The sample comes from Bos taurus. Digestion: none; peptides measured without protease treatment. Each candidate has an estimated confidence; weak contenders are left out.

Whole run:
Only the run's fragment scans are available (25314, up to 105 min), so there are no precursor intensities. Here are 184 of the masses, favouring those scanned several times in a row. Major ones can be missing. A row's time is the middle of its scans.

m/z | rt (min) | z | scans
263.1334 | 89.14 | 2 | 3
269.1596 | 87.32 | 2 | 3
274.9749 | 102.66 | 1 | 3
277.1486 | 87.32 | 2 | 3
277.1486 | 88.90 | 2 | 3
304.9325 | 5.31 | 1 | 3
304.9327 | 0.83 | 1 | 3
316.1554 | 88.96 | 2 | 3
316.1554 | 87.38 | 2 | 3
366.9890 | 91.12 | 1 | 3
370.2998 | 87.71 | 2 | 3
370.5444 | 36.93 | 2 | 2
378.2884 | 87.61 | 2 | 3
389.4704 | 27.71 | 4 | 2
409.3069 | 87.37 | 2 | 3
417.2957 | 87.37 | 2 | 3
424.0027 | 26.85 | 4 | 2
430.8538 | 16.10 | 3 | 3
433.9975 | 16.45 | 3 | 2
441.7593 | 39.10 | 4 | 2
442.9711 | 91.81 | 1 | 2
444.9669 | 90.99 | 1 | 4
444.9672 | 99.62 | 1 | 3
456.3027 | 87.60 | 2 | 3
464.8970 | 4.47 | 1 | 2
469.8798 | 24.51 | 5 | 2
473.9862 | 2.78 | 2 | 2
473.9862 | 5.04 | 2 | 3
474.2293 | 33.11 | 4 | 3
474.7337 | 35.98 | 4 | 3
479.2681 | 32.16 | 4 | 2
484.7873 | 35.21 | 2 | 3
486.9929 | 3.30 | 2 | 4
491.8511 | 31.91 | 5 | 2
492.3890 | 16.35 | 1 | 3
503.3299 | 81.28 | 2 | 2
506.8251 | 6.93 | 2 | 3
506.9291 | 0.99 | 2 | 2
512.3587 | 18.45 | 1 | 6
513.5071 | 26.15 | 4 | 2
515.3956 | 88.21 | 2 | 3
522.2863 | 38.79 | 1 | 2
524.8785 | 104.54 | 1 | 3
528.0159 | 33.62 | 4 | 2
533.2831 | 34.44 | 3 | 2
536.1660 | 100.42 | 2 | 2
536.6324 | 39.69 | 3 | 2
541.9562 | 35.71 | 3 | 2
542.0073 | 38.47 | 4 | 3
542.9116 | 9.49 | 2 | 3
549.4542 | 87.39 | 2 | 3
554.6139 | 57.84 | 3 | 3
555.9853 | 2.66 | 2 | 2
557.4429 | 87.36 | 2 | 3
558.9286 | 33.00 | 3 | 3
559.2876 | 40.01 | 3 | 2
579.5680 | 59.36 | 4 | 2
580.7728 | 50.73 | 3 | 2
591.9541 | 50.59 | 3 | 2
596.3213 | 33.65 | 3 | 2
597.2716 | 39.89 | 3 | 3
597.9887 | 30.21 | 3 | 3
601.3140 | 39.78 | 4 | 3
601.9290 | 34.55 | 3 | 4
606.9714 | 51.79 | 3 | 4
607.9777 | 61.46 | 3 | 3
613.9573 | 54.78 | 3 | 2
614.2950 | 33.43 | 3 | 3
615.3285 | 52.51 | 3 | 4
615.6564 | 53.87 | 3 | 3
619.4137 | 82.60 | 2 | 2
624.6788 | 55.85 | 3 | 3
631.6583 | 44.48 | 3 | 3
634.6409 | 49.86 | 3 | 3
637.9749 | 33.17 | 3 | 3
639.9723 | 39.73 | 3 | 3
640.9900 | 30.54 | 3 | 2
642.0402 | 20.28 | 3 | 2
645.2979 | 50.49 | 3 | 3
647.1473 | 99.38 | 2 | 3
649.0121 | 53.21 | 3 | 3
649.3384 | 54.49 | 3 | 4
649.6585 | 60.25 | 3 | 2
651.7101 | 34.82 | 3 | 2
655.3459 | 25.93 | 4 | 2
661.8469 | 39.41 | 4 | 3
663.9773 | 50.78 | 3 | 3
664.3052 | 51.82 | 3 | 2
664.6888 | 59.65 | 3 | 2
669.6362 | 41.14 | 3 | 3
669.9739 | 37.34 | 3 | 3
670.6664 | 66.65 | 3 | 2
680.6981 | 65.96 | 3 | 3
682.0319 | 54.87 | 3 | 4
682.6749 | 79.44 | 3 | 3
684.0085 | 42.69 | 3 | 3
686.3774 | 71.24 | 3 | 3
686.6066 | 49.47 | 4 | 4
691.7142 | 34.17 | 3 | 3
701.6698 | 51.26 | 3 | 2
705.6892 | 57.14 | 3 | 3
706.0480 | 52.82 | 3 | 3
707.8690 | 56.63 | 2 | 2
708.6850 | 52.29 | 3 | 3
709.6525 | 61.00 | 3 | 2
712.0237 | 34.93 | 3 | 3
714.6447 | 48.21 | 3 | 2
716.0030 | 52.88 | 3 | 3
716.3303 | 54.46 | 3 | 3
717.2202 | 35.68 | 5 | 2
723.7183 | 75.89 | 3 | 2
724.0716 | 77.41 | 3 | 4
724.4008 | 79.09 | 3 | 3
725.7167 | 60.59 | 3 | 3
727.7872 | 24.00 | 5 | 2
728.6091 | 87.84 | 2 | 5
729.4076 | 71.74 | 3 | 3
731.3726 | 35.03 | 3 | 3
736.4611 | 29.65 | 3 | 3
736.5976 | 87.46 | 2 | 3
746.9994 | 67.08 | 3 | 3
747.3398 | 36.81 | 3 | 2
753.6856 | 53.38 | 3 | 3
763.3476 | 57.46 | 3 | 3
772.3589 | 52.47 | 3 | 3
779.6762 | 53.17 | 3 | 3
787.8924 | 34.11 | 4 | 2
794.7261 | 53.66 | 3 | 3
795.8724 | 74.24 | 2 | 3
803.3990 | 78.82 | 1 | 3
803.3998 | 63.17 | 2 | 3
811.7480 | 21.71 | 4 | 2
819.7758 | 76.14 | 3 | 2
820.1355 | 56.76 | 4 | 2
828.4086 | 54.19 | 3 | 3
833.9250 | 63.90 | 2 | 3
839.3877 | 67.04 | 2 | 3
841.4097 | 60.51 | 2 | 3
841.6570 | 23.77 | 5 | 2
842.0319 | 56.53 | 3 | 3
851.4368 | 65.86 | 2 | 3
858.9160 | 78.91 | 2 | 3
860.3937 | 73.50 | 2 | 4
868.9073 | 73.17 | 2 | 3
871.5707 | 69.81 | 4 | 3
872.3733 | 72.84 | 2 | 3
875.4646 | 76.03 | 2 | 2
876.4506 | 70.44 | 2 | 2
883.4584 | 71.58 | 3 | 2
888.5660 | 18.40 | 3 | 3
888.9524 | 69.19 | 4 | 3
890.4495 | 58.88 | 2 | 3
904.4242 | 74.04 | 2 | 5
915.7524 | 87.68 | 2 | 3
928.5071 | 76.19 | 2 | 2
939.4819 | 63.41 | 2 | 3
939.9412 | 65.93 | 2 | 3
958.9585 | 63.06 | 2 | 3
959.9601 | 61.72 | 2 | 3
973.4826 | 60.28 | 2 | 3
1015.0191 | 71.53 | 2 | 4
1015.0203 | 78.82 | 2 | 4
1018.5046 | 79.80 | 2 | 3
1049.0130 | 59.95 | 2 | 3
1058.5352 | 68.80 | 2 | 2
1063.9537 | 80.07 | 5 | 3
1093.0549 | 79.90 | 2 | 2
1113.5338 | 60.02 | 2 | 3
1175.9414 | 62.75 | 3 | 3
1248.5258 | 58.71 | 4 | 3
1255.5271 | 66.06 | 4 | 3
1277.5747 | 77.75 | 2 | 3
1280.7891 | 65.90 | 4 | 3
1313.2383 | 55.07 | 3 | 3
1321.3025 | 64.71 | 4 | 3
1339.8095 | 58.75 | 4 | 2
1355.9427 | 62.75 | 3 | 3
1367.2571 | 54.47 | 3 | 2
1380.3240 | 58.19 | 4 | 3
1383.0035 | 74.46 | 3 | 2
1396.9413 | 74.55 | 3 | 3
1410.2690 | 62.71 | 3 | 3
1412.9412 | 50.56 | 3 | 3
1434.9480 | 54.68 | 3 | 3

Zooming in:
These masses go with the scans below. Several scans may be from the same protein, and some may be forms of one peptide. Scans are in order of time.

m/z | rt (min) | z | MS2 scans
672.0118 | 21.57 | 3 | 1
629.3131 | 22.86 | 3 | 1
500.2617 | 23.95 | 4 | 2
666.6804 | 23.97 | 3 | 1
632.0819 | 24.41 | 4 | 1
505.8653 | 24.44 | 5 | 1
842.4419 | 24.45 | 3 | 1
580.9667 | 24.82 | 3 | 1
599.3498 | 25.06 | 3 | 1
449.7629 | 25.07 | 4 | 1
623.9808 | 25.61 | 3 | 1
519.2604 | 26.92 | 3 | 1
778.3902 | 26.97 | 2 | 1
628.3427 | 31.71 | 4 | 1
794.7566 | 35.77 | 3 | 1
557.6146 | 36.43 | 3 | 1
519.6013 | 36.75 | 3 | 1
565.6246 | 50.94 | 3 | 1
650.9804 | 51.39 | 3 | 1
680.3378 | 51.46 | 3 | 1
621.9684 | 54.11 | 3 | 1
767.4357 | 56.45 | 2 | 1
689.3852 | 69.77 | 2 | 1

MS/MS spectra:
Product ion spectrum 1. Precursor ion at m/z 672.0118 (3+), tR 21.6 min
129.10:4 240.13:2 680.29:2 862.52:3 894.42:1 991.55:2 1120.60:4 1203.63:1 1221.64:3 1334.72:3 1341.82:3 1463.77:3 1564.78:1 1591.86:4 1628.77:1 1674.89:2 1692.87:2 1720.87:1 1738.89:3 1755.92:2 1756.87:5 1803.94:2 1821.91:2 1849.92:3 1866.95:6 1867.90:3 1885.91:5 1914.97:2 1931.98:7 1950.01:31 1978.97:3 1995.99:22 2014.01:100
Assignment: KEKGKYKEETIEKM(+15.99)QE, 0.99
Interpreted peaks:
  240.13 b2-H2O
  680.29 y5
  862.52 b7
  894.42 y7
  991.55 b8
  1120.60 b9
  1203.63 b10-H2O
  1221.64 b10
  1334.72 b11
  1463.77 b12
  1564.78 y13-CH4SO
  1591.86 b13
  1628.77 y13
  1674.89 b14-CH4SO
  1692.87 y14-CH4SO
  1720.87 b14-H2O
  1738.89 b14
  1756.87 y14
  1821.91 y15-CH4SO
  1849.92 b15-NH3
  1866.95 b15
  1867.90 y15-H2O
  1885.91 y15
  2014.01 precursor

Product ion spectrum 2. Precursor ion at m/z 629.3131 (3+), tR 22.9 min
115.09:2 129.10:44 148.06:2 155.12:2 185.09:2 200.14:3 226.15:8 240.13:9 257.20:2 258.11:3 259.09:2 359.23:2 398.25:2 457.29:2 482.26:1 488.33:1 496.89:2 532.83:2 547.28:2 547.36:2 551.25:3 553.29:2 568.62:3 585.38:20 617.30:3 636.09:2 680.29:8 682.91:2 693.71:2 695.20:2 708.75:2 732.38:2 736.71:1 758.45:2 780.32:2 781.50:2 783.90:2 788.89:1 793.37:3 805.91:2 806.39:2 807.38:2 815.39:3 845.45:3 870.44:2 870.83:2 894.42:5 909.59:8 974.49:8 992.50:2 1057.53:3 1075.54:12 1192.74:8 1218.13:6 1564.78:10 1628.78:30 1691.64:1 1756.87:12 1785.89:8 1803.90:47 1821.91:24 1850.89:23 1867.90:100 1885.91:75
Against scan 1, this peptide measures about 128.10 Da lighter. Recurring here: that scan's y5, y7, y13 and y14. Moved by the same mass: scan 1's b9 to 992.50 (b8 here).
Assignment: EKGKYKEETIEKM(+15.99)QE, 0.99
Interpreted peaks:
  148.06 y1
  240.13 b2-H2O
  258.11 y2-H2O
  259.09 y2-NH3
  547.28 b9^2
  551.25 y4
  680.29 y5
  732.38 b12^2
  793.37 y6
  805.91 b13^2
  845.45 b7-H2O
  894.42 y7
  974.49 b8-H2O
  992.50 b8
  1075.54 b9-H2O
  1564.78 y13-CH4SO
  1628.78 y13
  1756.87 y14
  1885.91 precursor

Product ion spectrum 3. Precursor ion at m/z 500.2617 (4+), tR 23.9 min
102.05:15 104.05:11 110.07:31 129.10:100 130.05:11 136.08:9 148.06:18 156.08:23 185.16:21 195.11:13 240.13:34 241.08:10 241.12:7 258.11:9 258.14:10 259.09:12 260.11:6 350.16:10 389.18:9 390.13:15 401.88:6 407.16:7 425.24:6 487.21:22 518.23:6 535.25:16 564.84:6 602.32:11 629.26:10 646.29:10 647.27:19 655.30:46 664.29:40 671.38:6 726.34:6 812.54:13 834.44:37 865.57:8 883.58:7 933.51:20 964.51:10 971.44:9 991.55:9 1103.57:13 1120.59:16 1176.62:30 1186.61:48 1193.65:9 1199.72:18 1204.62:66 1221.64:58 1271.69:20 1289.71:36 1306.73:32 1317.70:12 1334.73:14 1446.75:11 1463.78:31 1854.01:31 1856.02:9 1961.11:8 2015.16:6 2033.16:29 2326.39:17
Against scan 1, this peptide measures about 16.00 Da lighter. The peaks in common include scan 1's b8, b9, b10, b11 and b12. Shifted by that mass: that scan's y5 to 664.29.
Assignment: KEKGKYKEETIEKMQE, 0.99
Interpreted peaks:
  102.05 Imm-E
  104.05 Imm-M
  130.05 y1-H2O
  136.08 Imm-Y
  148.06 y1
  240.13 b2-H2O
  241.12 b2-NH3
  258.11 y2-H2O
  258.14 b2
  259.09 y2-NH3
  389.18 internal EKM
  390.13 y3-NH3
  407.16 y3
  535.25 y4
  602.32 b10-H2O^2
  646.29 y5-H2O
  647.27 y5-NH3
  664.29 y5
  991.55 b8
  1103.57 b9-NH3
  1120.59 b9
  1193.65 a10
  1204.62 b10-NH3
  1221.64 b10
  1306.73 a11
  1317.70 b11-NH3
  1334.73 b11
  1446.75 b12-NH3
  1463.78 b12

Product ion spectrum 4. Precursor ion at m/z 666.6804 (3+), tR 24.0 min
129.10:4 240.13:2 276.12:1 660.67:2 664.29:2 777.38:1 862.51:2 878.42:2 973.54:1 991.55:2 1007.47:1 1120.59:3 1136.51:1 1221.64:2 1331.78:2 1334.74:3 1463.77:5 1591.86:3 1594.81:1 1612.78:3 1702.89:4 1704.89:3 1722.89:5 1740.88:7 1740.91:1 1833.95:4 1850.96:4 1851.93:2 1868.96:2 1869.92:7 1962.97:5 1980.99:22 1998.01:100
The same neutral mass as scan 3, at another charge and at about the same time. Recurring here: that scan's b8, b9, b10, b11, b12 and y5.
Assignment: KEKGKYKEETIEKMQE, 0.99
Interpreted peaks:
  240.13 b2-H2O
  276.12 y2
  660.67 precursor-H2O^3
  664.29 y5
  777.38 y6
  862.51 b7
  878.42 y7
  973.54 b8-H2O
  991.55 b8
  1007.47 y8
  1120.59 b9
  1136.51 y9
  1221.64 b10
  1334.74 b11
  1463.77 b12
  1591.86 b13
  1612.78 y13
  1704.89 b14-H2O
  1722.89 b14
  1740.88 y14
  1833.95 b15-NH3
  1850.96 b15
  1869.92 y15
  1998.01 precursor

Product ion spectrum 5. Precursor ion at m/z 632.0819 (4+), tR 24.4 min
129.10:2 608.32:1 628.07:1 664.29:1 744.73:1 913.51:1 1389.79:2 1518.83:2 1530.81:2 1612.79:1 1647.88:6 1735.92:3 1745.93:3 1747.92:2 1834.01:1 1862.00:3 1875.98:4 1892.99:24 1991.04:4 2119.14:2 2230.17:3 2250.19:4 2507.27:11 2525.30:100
Against scan 4, this peptide measures about 527.28 Da heavier. The peaks in common include that scan's y5 and y13. Shifted by that mass: scan 4's b7 to 1389.79 (b12 here), b8 to 1518.83 (b13 here), b9 to 1647.88 (b14 here), b11 to 1862.00 (b16 here), b12 to 1991.04 (b17 here).
Assignment: SRQVGKEKGKYKEETIEKMQE, 0.90
Interpreted peaks:
  664.29 y5
  913.51 b8
  1389.79 b12
  1518.83 b13
  1612.79 y13
  1647.88 b14
  1834.01 a16
  1862.00 b16
  1991.04 b17
  2119.14 b18
  2250.19 b19
  2525.30 precursor

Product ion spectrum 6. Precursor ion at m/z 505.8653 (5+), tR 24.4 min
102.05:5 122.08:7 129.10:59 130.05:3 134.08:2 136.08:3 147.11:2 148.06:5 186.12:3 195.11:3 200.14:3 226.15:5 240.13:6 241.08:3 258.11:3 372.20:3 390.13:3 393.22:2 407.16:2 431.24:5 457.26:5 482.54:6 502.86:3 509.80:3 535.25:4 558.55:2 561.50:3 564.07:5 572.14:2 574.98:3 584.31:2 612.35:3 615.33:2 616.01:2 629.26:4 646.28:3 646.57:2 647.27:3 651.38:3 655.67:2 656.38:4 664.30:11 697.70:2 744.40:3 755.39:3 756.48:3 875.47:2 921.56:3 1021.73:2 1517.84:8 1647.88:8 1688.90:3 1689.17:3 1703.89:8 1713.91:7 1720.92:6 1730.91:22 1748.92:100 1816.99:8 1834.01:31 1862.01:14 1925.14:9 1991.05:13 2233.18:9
Same neutral mass as scan 5, at another charge and at about the same time. The peaks in common include that scan's b14, b16, b17 and y5.
Assignment: SRQVGKEKGKYKEETIEKMQE, 0.99
Interpreted peaks:
  102.05 Imm-E
  130.05 y1-H2O
  136.08 Imm-Y
  148.06 y1
  186.12 internal GK
  258.11 y2-H2O
  372.20 b3
  390.13 y3-NH3
  393.22 b7^2
  407.16 y3
  457.26 b8^2
  535.25 y4
  646.28 y5-H2O
  647.27 y5-NH3
  656.38 b6
  664.30 y5
  1647.88 b14
  1720.92 a15
  1730.91 b15-H2O
  1748.92 b15
  1834.01 a16
  1862.01 b16
  1991.05 b17
  2233.18 b19-NH3

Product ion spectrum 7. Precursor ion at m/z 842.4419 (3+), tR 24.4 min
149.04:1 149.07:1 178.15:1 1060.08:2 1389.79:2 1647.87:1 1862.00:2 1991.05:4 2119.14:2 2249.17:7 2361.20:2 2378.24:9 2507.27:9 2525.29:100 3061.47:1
Same neutral mass as scan 5, in a different charge state and at about the same time. The peaks in common include scan 5's b12, b14, b16, b17 and b18.
Assignment: SRQVGKEKGKYKEETIEKMQE, 0.90
Interpreted peaks:
  1060.08 b18^2
  1389.79 b12
  1647.87 b14
  1862.00 b16
  1991.05 b17
  2119.14 b18
  2361.20 b20-NH3
  2378.24 b20
  2525.29 precursor

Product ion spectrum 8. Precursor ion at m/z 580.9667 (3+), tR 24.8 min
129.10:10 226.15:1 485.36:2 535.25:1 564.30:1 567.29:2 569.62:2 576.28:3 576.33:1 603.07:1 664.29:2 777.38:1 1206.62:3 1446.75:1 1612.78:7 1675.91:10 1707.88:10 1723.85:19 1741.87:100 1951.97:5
Relative to scan 3, the neutral mass is about 257.14 Da lighter. The peaks in common include scan 3's y4 and y5. Shifted by that mass: that scan's b12 to 1206.62 (b10 here).
Assignment: KGKYKEETIEKMQE, 0.90
Interpreted peaks:
  535.25 y4
  664.29 y5
  777.38 y6
  1206.62 b10
  1612.78 y13

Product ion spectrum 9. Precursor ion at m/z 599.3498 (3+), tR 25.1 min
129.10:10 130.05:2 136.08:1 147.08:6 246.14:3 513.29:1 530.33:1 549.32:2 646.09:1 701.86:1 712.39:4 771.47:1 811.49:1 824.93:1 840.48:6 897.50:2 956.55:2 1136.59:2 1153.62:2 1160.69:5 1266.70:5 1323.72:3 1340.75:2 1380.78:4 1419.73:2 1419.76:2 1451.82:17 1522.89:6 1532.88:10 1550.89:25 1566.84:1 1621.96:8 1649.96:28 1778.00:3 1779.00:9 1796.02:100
Assignment: VVRGHYKGQQIGKVVQ, 0.99
Interpreted peaks:
  130.05 y1-NH3
  136.08 Imm-Y
  147.08 y1
  246.14 y2
  513.29 b9^2
  530.33 y5
  549.32 b5
  712.39 b6
  771.47 y7
  840.48 b7
  897.50 b8
  956.55 y9
  1136.59 b10-NH3
  1153.62 b10
  1266.70 b11
  1323.72 b12
  1451.82 b13
  1522.89 a14
  1532.88 b14-H2O
  1550.89 b14
  1621.96 a15
  1649.96 b15
  1796.02 precursor

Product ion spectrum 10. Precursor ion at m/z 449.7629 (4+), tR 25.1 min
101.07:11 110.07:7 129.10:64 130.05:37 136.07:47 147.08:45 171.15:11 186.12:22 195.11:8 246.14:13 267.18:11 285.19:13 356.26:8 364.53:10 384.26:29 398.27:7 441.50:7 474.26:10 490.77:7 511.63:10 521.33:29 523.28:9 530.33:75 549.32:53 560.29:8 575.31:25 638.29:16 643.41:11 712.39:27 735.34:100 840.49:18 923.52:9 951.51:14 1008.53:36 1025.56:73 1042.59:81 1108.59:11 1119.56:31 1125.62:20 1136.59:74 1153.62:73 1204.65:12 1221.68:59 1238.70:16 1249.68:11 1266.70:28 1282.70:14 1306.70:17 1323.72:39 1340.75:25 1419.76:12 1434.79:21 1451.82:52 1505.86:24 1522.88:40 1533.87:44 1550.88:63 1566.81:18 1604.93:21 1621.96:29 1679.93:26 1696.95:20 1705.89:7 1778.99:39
The same neutral mass as scan 9, in a different charge state and at about the same time. Shared peaks include scan 9's b10, b11, b12, b13, b14, y1, y2 and y5.
Assignment: VVRGHYKGQQIGKVVQ, 0.99
Interpreted peaks:
  101.07 Imm-Q
  110.07 Imm-H
  130.05 y1-NH3
  136.07 Imm-Y
  147.08 y1
  171.15 a2
  186.12 internal KG
  246.14 y2
  285.19 internal GKV
  384.26 internal GKVV
  398.27 internal IGKV
  521.33 a5
  530.33 y5
  549.32 b5
  643.41 y6
  712.39 b6
  840.49 b7
  1008.53 b9-NH3
  1025.56 b9
  1125.62 a10
  1136.59 b10-NH3
  1153.62 b10
  1238.70 a11
  1249.68 b11-NH3
  1266.70 b11
  1306.70 b12-NH3
  1323.72 b12
  1434.79 b13-NH3
  1451.82 b13
  1522.88 a14
  1533.87 b14-NH3
  1550.88 b14
  1679.93 y15-NH3
  1696.95 y15

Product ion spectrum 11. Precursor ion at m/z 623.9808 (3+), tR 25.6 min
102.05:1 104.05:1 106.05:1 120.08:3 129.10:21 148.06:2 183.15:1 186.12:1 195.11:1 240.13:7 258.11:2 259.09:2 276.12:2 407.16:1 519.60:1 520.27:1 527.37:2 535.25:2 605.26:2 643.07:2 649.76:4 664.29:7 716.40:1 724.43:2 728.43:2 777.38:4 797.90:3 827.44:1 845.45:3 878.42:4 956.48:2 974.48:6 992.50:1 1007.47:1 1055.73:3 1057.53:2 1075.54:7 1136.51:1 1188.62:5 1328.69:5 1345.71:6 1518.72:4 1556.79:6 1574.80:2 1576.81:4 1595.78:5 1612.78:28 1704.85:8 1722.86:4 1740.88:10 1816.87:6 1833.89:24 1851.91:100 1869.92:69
Relative to scan 2, the neutral mass is about 16.00 Da lighter. The peaks in common include scan 2's b8 and y1. Moved by the same mass, divided by the ion's charge: scan 2's b13^2 to 797.90, y4 to 535.25, y5 to 664.29, y6 to 777.38, y7 to 878.42.
Assignment: EKGKYKEETIEKMQE, 0.99
Interpreted peaks:
  102.05 a1
  104.05 Imm-M
  148.06 y1
  240.13 b2-H2O
  258.11 y2-H2O
  259.09 y2-NH3
  276.12 y2
  407.16 y3
  535.25 y4
  664.29 y5
  716.40 b6-H2O
  777.38 y6
  797.90 b13^2
  845.45 b7-H2O
  878.42 y7
  974.48 b8-H2O
  992.50 b8
  1007.47 y8
  1075.54 b9-H2O
  1136.51 y9
  1188.62 b10-H2O
  1576.81 b13-H2O
  1612.78 y13
  1704.85 b14-H2O
  1722.86 b14
  1740.88 y14
  1869.92 precursor

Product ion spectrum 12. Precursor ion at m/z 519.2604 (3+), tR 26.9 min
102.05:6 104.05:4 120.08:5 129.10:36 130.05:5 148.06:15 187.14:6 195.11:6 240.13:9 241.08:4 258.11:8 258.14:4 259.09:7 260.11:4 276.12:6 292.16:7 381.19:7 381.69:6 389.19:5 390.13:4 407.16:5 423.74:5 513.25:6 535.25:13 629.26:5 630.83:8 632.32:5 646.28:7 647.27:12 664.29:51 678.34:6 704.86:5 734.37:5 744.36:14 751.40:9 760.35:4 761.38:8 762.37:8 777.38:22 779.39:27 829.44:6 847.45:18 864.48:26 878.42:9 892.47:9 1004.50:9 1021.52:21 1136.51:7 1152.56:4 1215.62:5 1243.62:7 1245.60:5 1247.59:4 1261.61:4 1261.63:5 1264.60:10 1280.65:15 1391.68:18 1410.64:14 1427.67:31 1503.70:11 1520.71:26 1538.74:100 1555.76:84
Relative to scan 8, this peptide measures about 185.12 Da lighter. Shared peaks include that scan's y4, y5 and y6. Moved by the same mass: that scan's b10 to 1021.52 (b8 here), y13 to 1427.67 (y11 here).
Assignment: KYKEETIEKMQE, 0.99
Interpreted peaks:
  102.05 Imm-E
  104.05 Imm-M
  130.05 y1-H2O
  148.06 y1
  240.13 internal KE-H2O
  258.11 y2-H2O
  258.14 internal KE
  259.09 y2-NH3
  260.11 internal MQ
  276.12 y2
  292.16 b2
  381.19 b6-H2O^2
  381.69 b6-NH3^2
  389.19 internal EKM
  390.13 y3-NH3
  407.16 y3
  513.25 precursor-H2O^3
  535.25 y4
  632.32 b10-NH3^2
  646.28 y5-H2O
  647.27 y5-NH3
  664.29 y5
  678.34 b5
  704.86 b11^2
  751.40 a6
  760.35 y6-NH3
  761.38 b6-H2O
  762.37 b6-NH3
  777.38 y6
  779.39 b6
  864.48 a7
  878.42 y7
  892.47 b7
  1004.50 b8-NH3
  1021.52 b8
  1136.51 y9
  1264.60 y10
  1280.65 b10
  1391.68 b11-NH3
  1410.64 y11-NH3
  1427.67 y11
  1555.76 precursor

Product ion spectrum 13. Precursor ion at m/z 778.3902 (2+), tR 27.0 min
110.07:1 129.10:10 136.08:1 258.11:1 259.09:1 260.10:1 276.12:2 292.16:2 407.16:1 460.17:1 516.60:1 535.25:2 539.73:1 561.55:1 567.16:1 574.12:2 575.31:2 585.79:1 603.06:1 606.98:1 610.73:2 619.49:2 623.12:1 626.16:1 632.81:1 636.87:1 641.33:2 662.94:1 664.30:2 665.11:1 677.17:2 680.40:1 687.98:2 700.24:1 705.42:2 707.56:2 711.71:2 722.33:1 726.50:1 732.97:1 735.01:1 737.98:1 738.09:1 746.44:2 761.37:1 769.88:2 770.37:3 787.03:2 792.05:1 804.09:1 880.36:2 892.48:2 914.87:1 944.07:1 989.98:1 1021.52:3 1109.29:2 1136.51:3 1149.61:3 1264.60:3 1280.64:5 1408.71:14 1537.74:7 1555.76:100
The same neutral mass as scan 12, at another charge and at about the same time. Recurring here: scan 12's b8, b10, y2, y3, y4, y5, y9 and y10.
Assignment: KYKEETIEKMQE, 0.99
Interpreted peaks:
  136.08 Imm-Y
  258.11 y2-H2O
  259.09 y2-NH3
  276.12 y2
  292.16 b2
  407.16 y3
  535.25 y4
  575.31 b9^2
  632.81 y10^2
  664.30 y5
  761.37 b6-H2O
  769.88 precursor-NH3^2
  892.48 b7
  1021.52 b8
  1136.51 y9
  1149.61 b9
  1264.60 y10
  1280.64 b10
  1408.71 b11
  1555.76 precursor

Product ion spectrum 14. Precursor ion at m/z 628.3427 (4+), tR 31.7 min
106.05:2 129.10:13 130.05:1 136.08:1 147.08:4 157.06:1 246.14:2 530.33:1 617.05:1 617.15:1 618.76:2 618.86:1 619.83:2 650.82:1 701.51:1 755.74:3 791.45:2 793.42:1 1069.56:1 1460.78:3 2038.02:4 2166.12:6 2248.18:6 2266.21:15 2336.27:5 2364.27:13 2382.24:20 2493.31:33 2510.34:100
Relative to scan 9, the neutral mass is about 714.31 Da heavier. The peaks in common include scan 9's y1, y2 and y5. Moved by the same mass: that scan's b12 to 2038.02 (b18 here), b13 to 2166.12 (b19 here), b15 to 2364.27 (b21 here).
Assignment: KDDEVQVVRGHYKGQQIGKVVQ, 0.90
Interpreted peaks:
  130.05 y1-NH3
  136.08 Imm-Y
  147.08 y1
  246.14 y2
  530.33 y5
  755.74 b20^3
  1069.56 b9
  2038.02 b18
  2166.12 b19
  2248.18 b20-NH3
  2336.27 a21
  2364.27 b21
  2382.24 y21
  2510.34 precursor

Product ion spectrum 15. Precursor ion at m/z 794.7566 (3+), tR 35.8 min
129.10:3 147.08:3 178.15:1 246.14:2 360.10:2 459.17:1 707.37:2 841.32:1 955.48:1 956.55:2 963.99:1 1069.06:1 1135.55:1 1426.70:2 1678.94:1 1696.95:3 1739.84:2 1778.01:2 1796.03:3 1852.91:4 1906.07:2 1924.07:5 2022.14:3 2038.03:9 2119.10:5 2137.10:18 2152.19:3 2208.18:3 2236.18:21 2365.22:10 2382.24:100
Compared with scan 14, this peptide measures about 128.09 Da lighter. Recurring here: that scan's y1 and y2. Shifted by that mass: that scan's b19 to 2038.03 (b18 here), b21 to 2236.18 (b20 here).
Assignment: DDEVQVVRGHYKGQQIGKVVQ, 0.99
Interpreted peaks:
  147.08 y1
  246.14 y2
  360.10 b3
  459.17 b4
  955.48 b17^2
  956.55 y9
  1069.06 b19^2
  1135.55 b10
  1426.70 b12
  1696.95 y15
  1739.84 b15
  1796.03 y16
  1852.91 b16
  1924.07 y17
  2038.03 b18
  2119.10 b19-H2O
  2137.10 b19
  2152.19 y19
  2208.18 a20
  2236.18 b20
  2382.24 precursor

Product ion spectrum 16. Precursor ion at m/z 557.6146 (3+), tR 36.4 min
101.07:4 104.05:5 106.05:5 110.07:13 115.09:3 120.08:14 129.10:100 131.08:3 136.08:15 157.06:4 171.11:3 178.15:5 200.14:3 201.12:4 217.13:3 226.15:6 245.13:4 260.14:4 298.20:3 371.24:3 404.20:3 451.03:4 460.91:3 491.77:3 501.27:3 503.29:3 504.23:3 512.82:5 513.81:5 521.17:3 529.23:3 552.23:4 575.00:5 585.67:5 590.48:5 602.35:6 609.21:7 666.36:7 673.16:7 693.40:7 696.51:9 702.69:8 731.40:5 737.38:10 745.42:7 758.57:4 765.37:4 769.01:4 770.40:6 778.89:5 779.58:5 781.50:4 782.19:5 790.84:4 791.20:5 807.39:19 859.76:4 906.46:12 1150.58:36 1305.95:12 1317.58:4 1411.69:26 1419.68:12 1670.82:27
Assignment: MKFNPFVTSDRSKN, 0.90
Interpreted peaks:
  104.05 Imm-M
  120.08 Imm-F
  131.08 y2^2
  260.14 b2
  404.20 y7^2
  504.23 b4-NH3
  737.38 a6
  765.37 b6
  770.40 y13^2
  807.39 y7
  906.46 y8
  1150.58 y10
  1411.69 y12
  1670.82 precursor

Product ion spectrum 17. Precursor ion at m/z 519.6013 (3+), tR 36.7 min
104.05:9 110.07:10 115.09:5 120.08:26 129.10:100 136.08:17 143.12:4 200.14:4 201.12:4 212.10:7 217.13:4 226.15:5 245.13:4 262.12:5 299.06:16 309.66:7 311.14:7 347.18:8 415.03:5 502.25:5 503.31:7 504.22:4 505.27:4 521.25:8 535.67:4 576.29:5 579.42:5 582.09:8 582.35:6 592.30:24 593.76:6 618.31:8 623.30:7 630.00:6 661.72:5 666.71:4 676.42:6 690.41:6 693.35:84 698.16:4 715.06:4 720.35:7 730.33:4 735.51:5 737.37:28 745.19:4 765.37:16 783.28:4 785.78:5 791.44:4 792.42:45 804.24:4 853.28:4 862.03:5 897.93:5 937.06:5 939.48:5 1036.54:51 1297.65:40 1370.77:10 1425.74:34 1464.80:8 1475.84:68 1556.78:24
Against scan 16, this peptide measures about 114.04 Da lighter. Recurring here: that scan's b6. Shifted by that mass, divided by the ion's charge: scan 16's y7 to 693.35 (y6 here), y7^2 to 347.18 (y6^2 here), y8 to 792.42 (y7 here), y10 to 1036.54 (y9 here), y12 to 1297.65 (y11 here).
Assignment: MKFNPFVTSDRSK, 0.99
Interpreted peaks:
  104.05 Imm-M
  120.08 Imm-F
  129.10 y1-H2O
  201.12 internal VT
  212.10 internal NP
  217.13 internal PF-CO
  245.13 internal PF
  262.12 internal FN
  309.66 b5^2
  347.18 y6^2
  504.22 b4-NH3
  505.27 y4
  521.25 b4
  592.30 y5
  618.31 b5
  693.35 y6
  737.37 a6
  765.37 b6
  792.42 y7
  939.48 y8
  1036.54 y9
  1297.65 y11
  1425.74 y12
  1556.78 precursor

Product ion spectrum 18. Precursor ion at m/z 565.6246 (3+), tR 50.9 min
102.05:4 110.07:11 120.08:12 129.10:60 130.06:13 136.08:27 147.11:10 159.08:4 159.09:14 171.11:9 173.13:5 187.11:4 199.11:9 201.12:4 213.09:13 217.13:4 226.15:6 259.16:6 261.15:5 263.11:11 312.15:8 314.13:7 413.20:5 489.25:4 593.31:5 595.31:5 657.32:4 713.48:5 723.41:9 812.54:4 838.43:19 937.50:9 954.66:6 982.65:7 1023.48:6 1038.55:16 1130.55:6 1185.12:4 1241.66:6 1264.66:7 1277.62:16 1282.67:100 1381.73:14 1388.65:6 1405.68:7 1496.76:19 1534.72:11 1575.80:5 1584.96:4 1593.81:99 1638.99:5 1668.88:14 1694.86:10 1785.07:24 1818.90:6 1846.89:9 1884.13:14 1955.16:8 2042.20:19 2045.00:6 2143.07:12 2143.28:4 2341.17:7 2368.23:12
Assignment: TPDVPFTVDKDGYIK, 0.99
Interpreted peaks:
  120.08 Imm-F
  129.10 y1-H2O
  136.08 Imm-Y
  147.11 y1
  171.11 a2
  173.13 internal TV-CO
  199.11 b2
  201.12 internal TV
  213.09 internal PD
  312.15 internal PDV
  314.13 b3
  413.20 b4
  593.31 y10^2
  595.31 y5
  657.32 b6
  723.41 y6
  838.43 y7
  937.50 y8
  1038.55 y9
  1264.66 y11-H2O
  1282.67 y11
  1381.73 y12
  1496.76 y13
  1575.80 y14-H2O
  1593.81 y14
  1694.86 precursor

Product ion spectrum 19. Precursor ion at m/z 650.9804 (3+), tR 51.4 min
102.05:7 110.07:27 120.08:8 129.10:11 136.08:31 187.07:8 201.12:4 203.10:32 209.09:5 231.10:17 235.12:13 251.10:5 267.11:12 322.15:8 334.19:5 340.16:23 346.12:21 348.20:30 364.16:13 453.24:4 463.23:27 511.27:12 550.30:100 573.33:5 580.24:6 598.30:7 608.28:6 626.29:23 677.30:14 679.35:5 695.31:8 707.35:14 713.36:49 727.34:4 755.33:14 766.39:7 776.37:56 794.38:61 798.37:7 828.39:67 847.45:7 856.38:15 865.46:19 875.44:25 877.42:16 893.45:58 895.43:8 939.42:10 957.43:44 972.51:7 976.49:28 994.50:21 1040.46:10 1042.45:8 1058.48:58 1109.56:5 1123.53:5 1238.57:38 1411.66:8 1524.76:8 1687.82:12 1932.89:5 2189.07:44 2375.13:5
Assignment: VPHEPFSVTEDYPLHPS, 0.99
Interpreted peaks:
  102.05 Imm-E
  110.07 Imm-H
  120.08 Imm-F
  136.08 Imm-Y
  201.12 internal VT
  203.10 y2
  231.10 internal TE
  235.12 internal PH
  267.11 internal HE
  322.15 y3-H2O
  334.19 b3
  340.16 y3
  346.12 internal TED
  348.20 internal PLH
  364.16 internal PHE
  453.24 y4
  463.23 b4
  511.27 internal YPLH
  550.30 y5
  608.28 internal PHEPF
  679.35 a6
  707.35 b6
  713.36 y6
  766.39 a7
  776.37 b7-H2O
  794.38 b7
  828.39 y7
  865.46 a8
  875.44 b8-H2O
  893.45 b8
  939.42 y8-H2O
  957.43 y8
  976.49 b9-H2O
  994.50 b9
  1040.46 y9-H2O
  1058.48 y9
  1123.53 b10
  1238.57 b11

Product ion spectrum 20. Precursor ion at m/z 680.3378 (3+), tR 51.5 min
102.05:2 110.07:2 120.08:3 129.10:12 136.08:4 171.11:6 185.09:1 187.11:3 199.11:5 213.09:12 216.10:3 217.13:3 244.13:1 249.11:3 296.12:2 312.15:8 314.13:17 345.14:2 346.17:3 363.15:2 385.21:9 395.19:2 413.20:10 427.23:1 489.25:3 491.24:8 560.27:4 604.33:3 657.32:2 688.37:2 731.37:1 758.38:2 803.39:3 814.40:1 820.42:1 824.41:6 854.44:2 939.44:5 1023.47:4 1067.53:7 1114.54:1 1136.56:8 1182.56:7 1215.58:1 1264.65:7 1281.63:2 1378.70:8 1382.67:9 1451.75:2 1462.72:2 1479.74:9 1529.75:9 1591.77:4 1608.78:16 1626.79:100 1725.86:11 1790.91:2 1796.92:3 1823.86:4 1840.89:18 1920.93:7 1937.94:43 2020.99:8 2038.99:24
Compared with scan 18, the neutral mass is about 344.14 Da heavier. Recurring here: that scan's b2, b3, b4 and b6. Moved by the same mass: that scan's y1 to 491.24 (y4 here), y5 to 939.44 (y8 here), y6 to 1067.53 (y9 here), y7 to 1182.56 (y10 here), y8 to 1281.63 (y11 here).
Assignment: TPDVPFTVDKDGYIKNTE, 0.99
Interpreted peaks:
  102.05 Imm-E
  120.08 Imm-F
  136.08 Imm-Y
  171.11 a2
  185.09 internal PD-CO
  199.11 b2
  213.09 internal PD
  216.10 internal NT
  244.13 internal DK
  249.11 y2
  296.12 b3-H2O
  312.15 internal PDV
  314.13 b3
  345.14 y3-H2O
  346.17 internal PFT
  363.15 y3
  385.21 a4
  395.19 b4-H2O
  413.20 b4
  491.24 y4
  560.27 internal PFTVD
  604.33 y5
  657.32 b6
  688.37 internal PFTVDK
  758.38 b7
  824.41 y7
  854.44 y15-H2O^2
  939.44 y8
  1067.53 y9
  1182.56 y10
  1215.58 b11
  1281.63 y11
  1382.67 y12
  1529.75 y13
  1608.78 y14-H2O
  1626.79 y14
  1725.86 y15
  1823.86 y16-NH3
  1840.89 y16
  1920.93 y17-NH3
  1937.94 y17
  2038.99 precursor

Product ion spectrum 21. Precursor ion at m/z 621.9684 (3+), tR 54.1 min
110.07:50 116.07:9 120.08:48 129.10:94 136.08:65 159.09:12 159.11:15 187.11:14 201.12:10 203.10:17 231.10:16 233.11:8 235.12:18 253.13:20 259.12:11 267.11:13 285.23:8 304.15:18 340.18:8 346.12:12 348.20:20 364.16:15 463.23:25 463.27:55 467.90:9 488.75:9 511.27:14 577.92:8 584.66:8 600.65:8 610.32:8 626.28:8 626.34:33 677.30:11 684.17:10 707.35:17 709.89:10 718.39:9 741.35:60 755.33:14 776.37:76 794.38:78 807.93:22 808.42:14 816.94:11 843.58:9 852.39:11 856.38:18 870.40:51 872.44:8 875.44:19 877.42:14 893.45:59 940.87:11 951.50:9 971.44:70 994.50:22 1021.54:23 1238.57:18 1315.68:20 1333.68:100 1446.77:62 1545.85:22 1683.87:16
Relative to scan 19, the neutral mass is about 87.04 Da lighter. Recurring here: that scan's b4, b6, b7, b8, b9 and b11. Moved by the same mass: scan 19's y2 to 116.07 (y1 here), y3 to 253.13 (y2 here), y5 to 463.27 (y4 here), y7 to 741.35 (y6 here), y8 to 870.40 (y7 here).
Assignment: VPHEPFSVTEDYPLHP, 0.99
Interpreted peaks:
  110.07 Imm-H
  116.07 y1
  120.08 Imm-F
  136.08 Imm-Y
  159.11 internal SV-CO
  187.11 internal SV
  201.12 internal VT
  203.10 internal TE-CO
  231.10 internal TE
  235.12 y2-H2O
  253.13 y2
  267.11 internal HE
  346.12 internal TED
  348.20 y3-H2O
  364.16 internal PHE
  463.23 b4
  463.27 y4
  488.75 b9-H2O^2
  511.27 internal YPLH
  707.35 b6
  741.35 y6
  776.37 b7-H2O
  794.38 b7
  852.39 y7-H2O
  870.40 y7
  875.44 b8-H2O
  893.45 b8
  971.44 y8
  994.50 b9
  1238.57 b11

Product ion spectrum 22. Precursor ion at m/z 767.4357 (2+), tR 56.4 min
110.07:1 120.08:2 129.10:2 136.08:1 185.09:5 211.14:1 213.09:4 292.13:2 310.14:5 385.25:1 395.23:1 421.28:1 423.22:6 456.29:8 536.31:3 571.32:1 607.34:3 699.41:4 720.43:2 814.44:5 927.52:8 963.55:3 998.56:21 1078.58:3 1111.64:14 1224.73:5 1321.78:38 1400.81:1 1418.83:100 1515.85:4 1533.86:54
Assignment: DPPLIALDKDAPLR, 0.99
Interpreted peaks:
  185.09 a2
  211.14 internal PL
  213.09 b2
  292.13 b3-H2O
  310.14 b3
  385.25 y3
  395.23 a4
  421.28 internal PPLI
  423.22 b4
  456.29 y4
  536.31 b5
  571.32 y5
  607.34 b6
  699.41 y6
  720.43 b7
  814.44 y7
  927.52 y8
  963.55 b9
  998.56 y9
  1078.58 b10
  1111.64 y10
  1224.73 y11
  1321.78 y12
  1418.83 y13
  1533.86 precursor

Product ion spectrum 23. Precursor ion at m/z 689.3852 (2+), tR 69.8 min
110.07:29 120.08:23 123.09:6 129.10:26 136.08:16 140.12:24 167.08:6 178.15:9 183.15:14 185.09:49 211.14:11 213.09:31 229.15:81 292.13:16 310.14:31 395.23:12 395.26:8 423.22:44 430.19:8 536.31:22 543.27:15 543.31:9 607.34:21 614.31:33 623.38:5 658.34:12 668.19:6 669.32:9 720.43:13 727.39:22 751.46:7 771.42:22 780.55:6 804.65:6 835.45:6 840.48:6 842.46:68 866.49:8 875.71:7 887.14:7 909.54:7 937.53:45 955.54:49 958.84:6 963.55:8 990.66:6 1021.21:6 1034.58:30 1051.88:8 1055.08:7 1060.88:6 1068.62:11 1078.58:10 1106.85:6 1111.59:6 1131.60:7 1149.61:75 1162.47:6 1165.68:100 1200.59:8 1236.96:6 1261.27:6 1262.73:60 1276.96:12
Compared with scan 22, this peptide measures about 156.10 Da lighter. Recurring here: scan 22's b2, b3, b4, b5, b6, b7, b9 and b10. Moved by the same mass: that scan's y3 to 229.15 (y2 here), y6 to 543.31 (y5 here), y7 to 658.34 (y6 here), y8 to 771.42 (y7 here), y9 to 842.46 (y8 here).
Assignment: DPPLIALDKDAPL, 0.99
Interpreted peaks:
  185.09 a2
  211.14 y2-H2O
  213.09 b2
  229.15 y2
  292.13 b3-H2O
  310.14 b3
  395.23 a4
  395.26 internal PLIA
  423.22 b4
  430.19 internal DKDA
  536.31 b5
  543.31 y5
  607.34 b6
  623.38 internal PLIALD
  658.34 y6
  720.43 b7
  771.42 y7
  835.45 b8
  842.46 y8
  937.53 y9-H2O
  955.54 y9
  963.55 b9
  1068.62 y10
  1078.58 b10
  1131.60 b11-H2O
  1149.61 b11
  1165.68 y11
  1262.73 y12

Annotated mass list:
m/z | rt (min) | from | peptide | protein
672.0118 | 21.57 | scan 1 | KEKGKYKEETIEKM(+15.99)QE | RPL26
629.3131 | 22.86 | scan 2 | EKGKYKEETIEKM(+15.99)QE | RPL26
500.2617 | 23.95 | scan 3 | KEKGKYKEETIEKMQE | RPL26
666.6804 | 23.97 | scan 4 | KEKGKYKEETIEKMQE | RPL26
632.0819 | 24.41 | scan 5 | SRQVGKEKGKYKEETIEKMQE | RPL26
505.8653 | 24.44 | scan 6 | SRQVGKEKGKYKEETIEKMQE | RPL26
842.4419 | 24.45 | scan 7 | SRQVGKEKGKYKEETIEKMQE | RPL26
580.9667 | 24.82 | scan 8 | KGKYKEETIEKMQE | RPL26
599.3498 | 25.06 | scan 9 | VVRGHYKGQQIGKVVQ | RPL26
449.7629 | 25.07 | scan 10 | VVRGHYKGQQIGKVVQ | RPL26
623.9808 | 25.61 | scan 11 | EKGKYKEETIEKMQE | RPL26
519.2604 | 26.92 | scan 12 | KYKEETIEKMQE | RPL26
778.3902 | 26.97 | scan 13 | KYKEETIEKMQE | RPL26
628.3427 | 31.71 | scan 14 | KDDEVQVVRGHYKGQQIGKVVQ | RPL26
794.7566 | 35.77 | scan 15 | DDEVQVVRGHYKGQQIGKVVQ | RPL26
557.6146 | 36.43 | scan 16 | MKFNPFVTSDRSKN | RPL26
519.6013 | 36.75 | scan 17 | MKFNPFVTSDRSK | RPL26
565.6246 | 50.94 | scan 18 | TPDVPFTVDKDGYIK | CLSTN1
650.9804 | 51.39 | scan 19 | VPHEPFSVTEDYPLHPS | CLSTN1
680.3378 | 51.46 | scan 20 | TPDVPFTVDKDGYIKNTE | CLSTN1
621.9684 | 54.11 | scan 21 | VPHEPFSVTEDYPLHP | CLSTN1
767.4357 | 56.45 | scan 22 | DPPLIALDKDAPLR | CLSTN1
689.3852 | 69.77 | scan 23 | DPPLIALDKDAPL | CLSTN1

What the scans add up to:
- Scans 1, 2, 3, 4, 5, 6, 7, 8, 9, 10, 11, 12, 13, 14, 15, 16 and 17: 10 peptides of Large ribosomal subunit protein uL24 (RPL26, P61257). These scans cover residues 1-14, 51-72 and 125-145 of its 145 residues.
- Scans 18, 19, 20, 21, 22 and 23: 6 peptides of Calsyntenin-1 (CLSTN1, F1MD95). These scans cover residues 56-69, 206-223 and 477-493 of its 980 residues.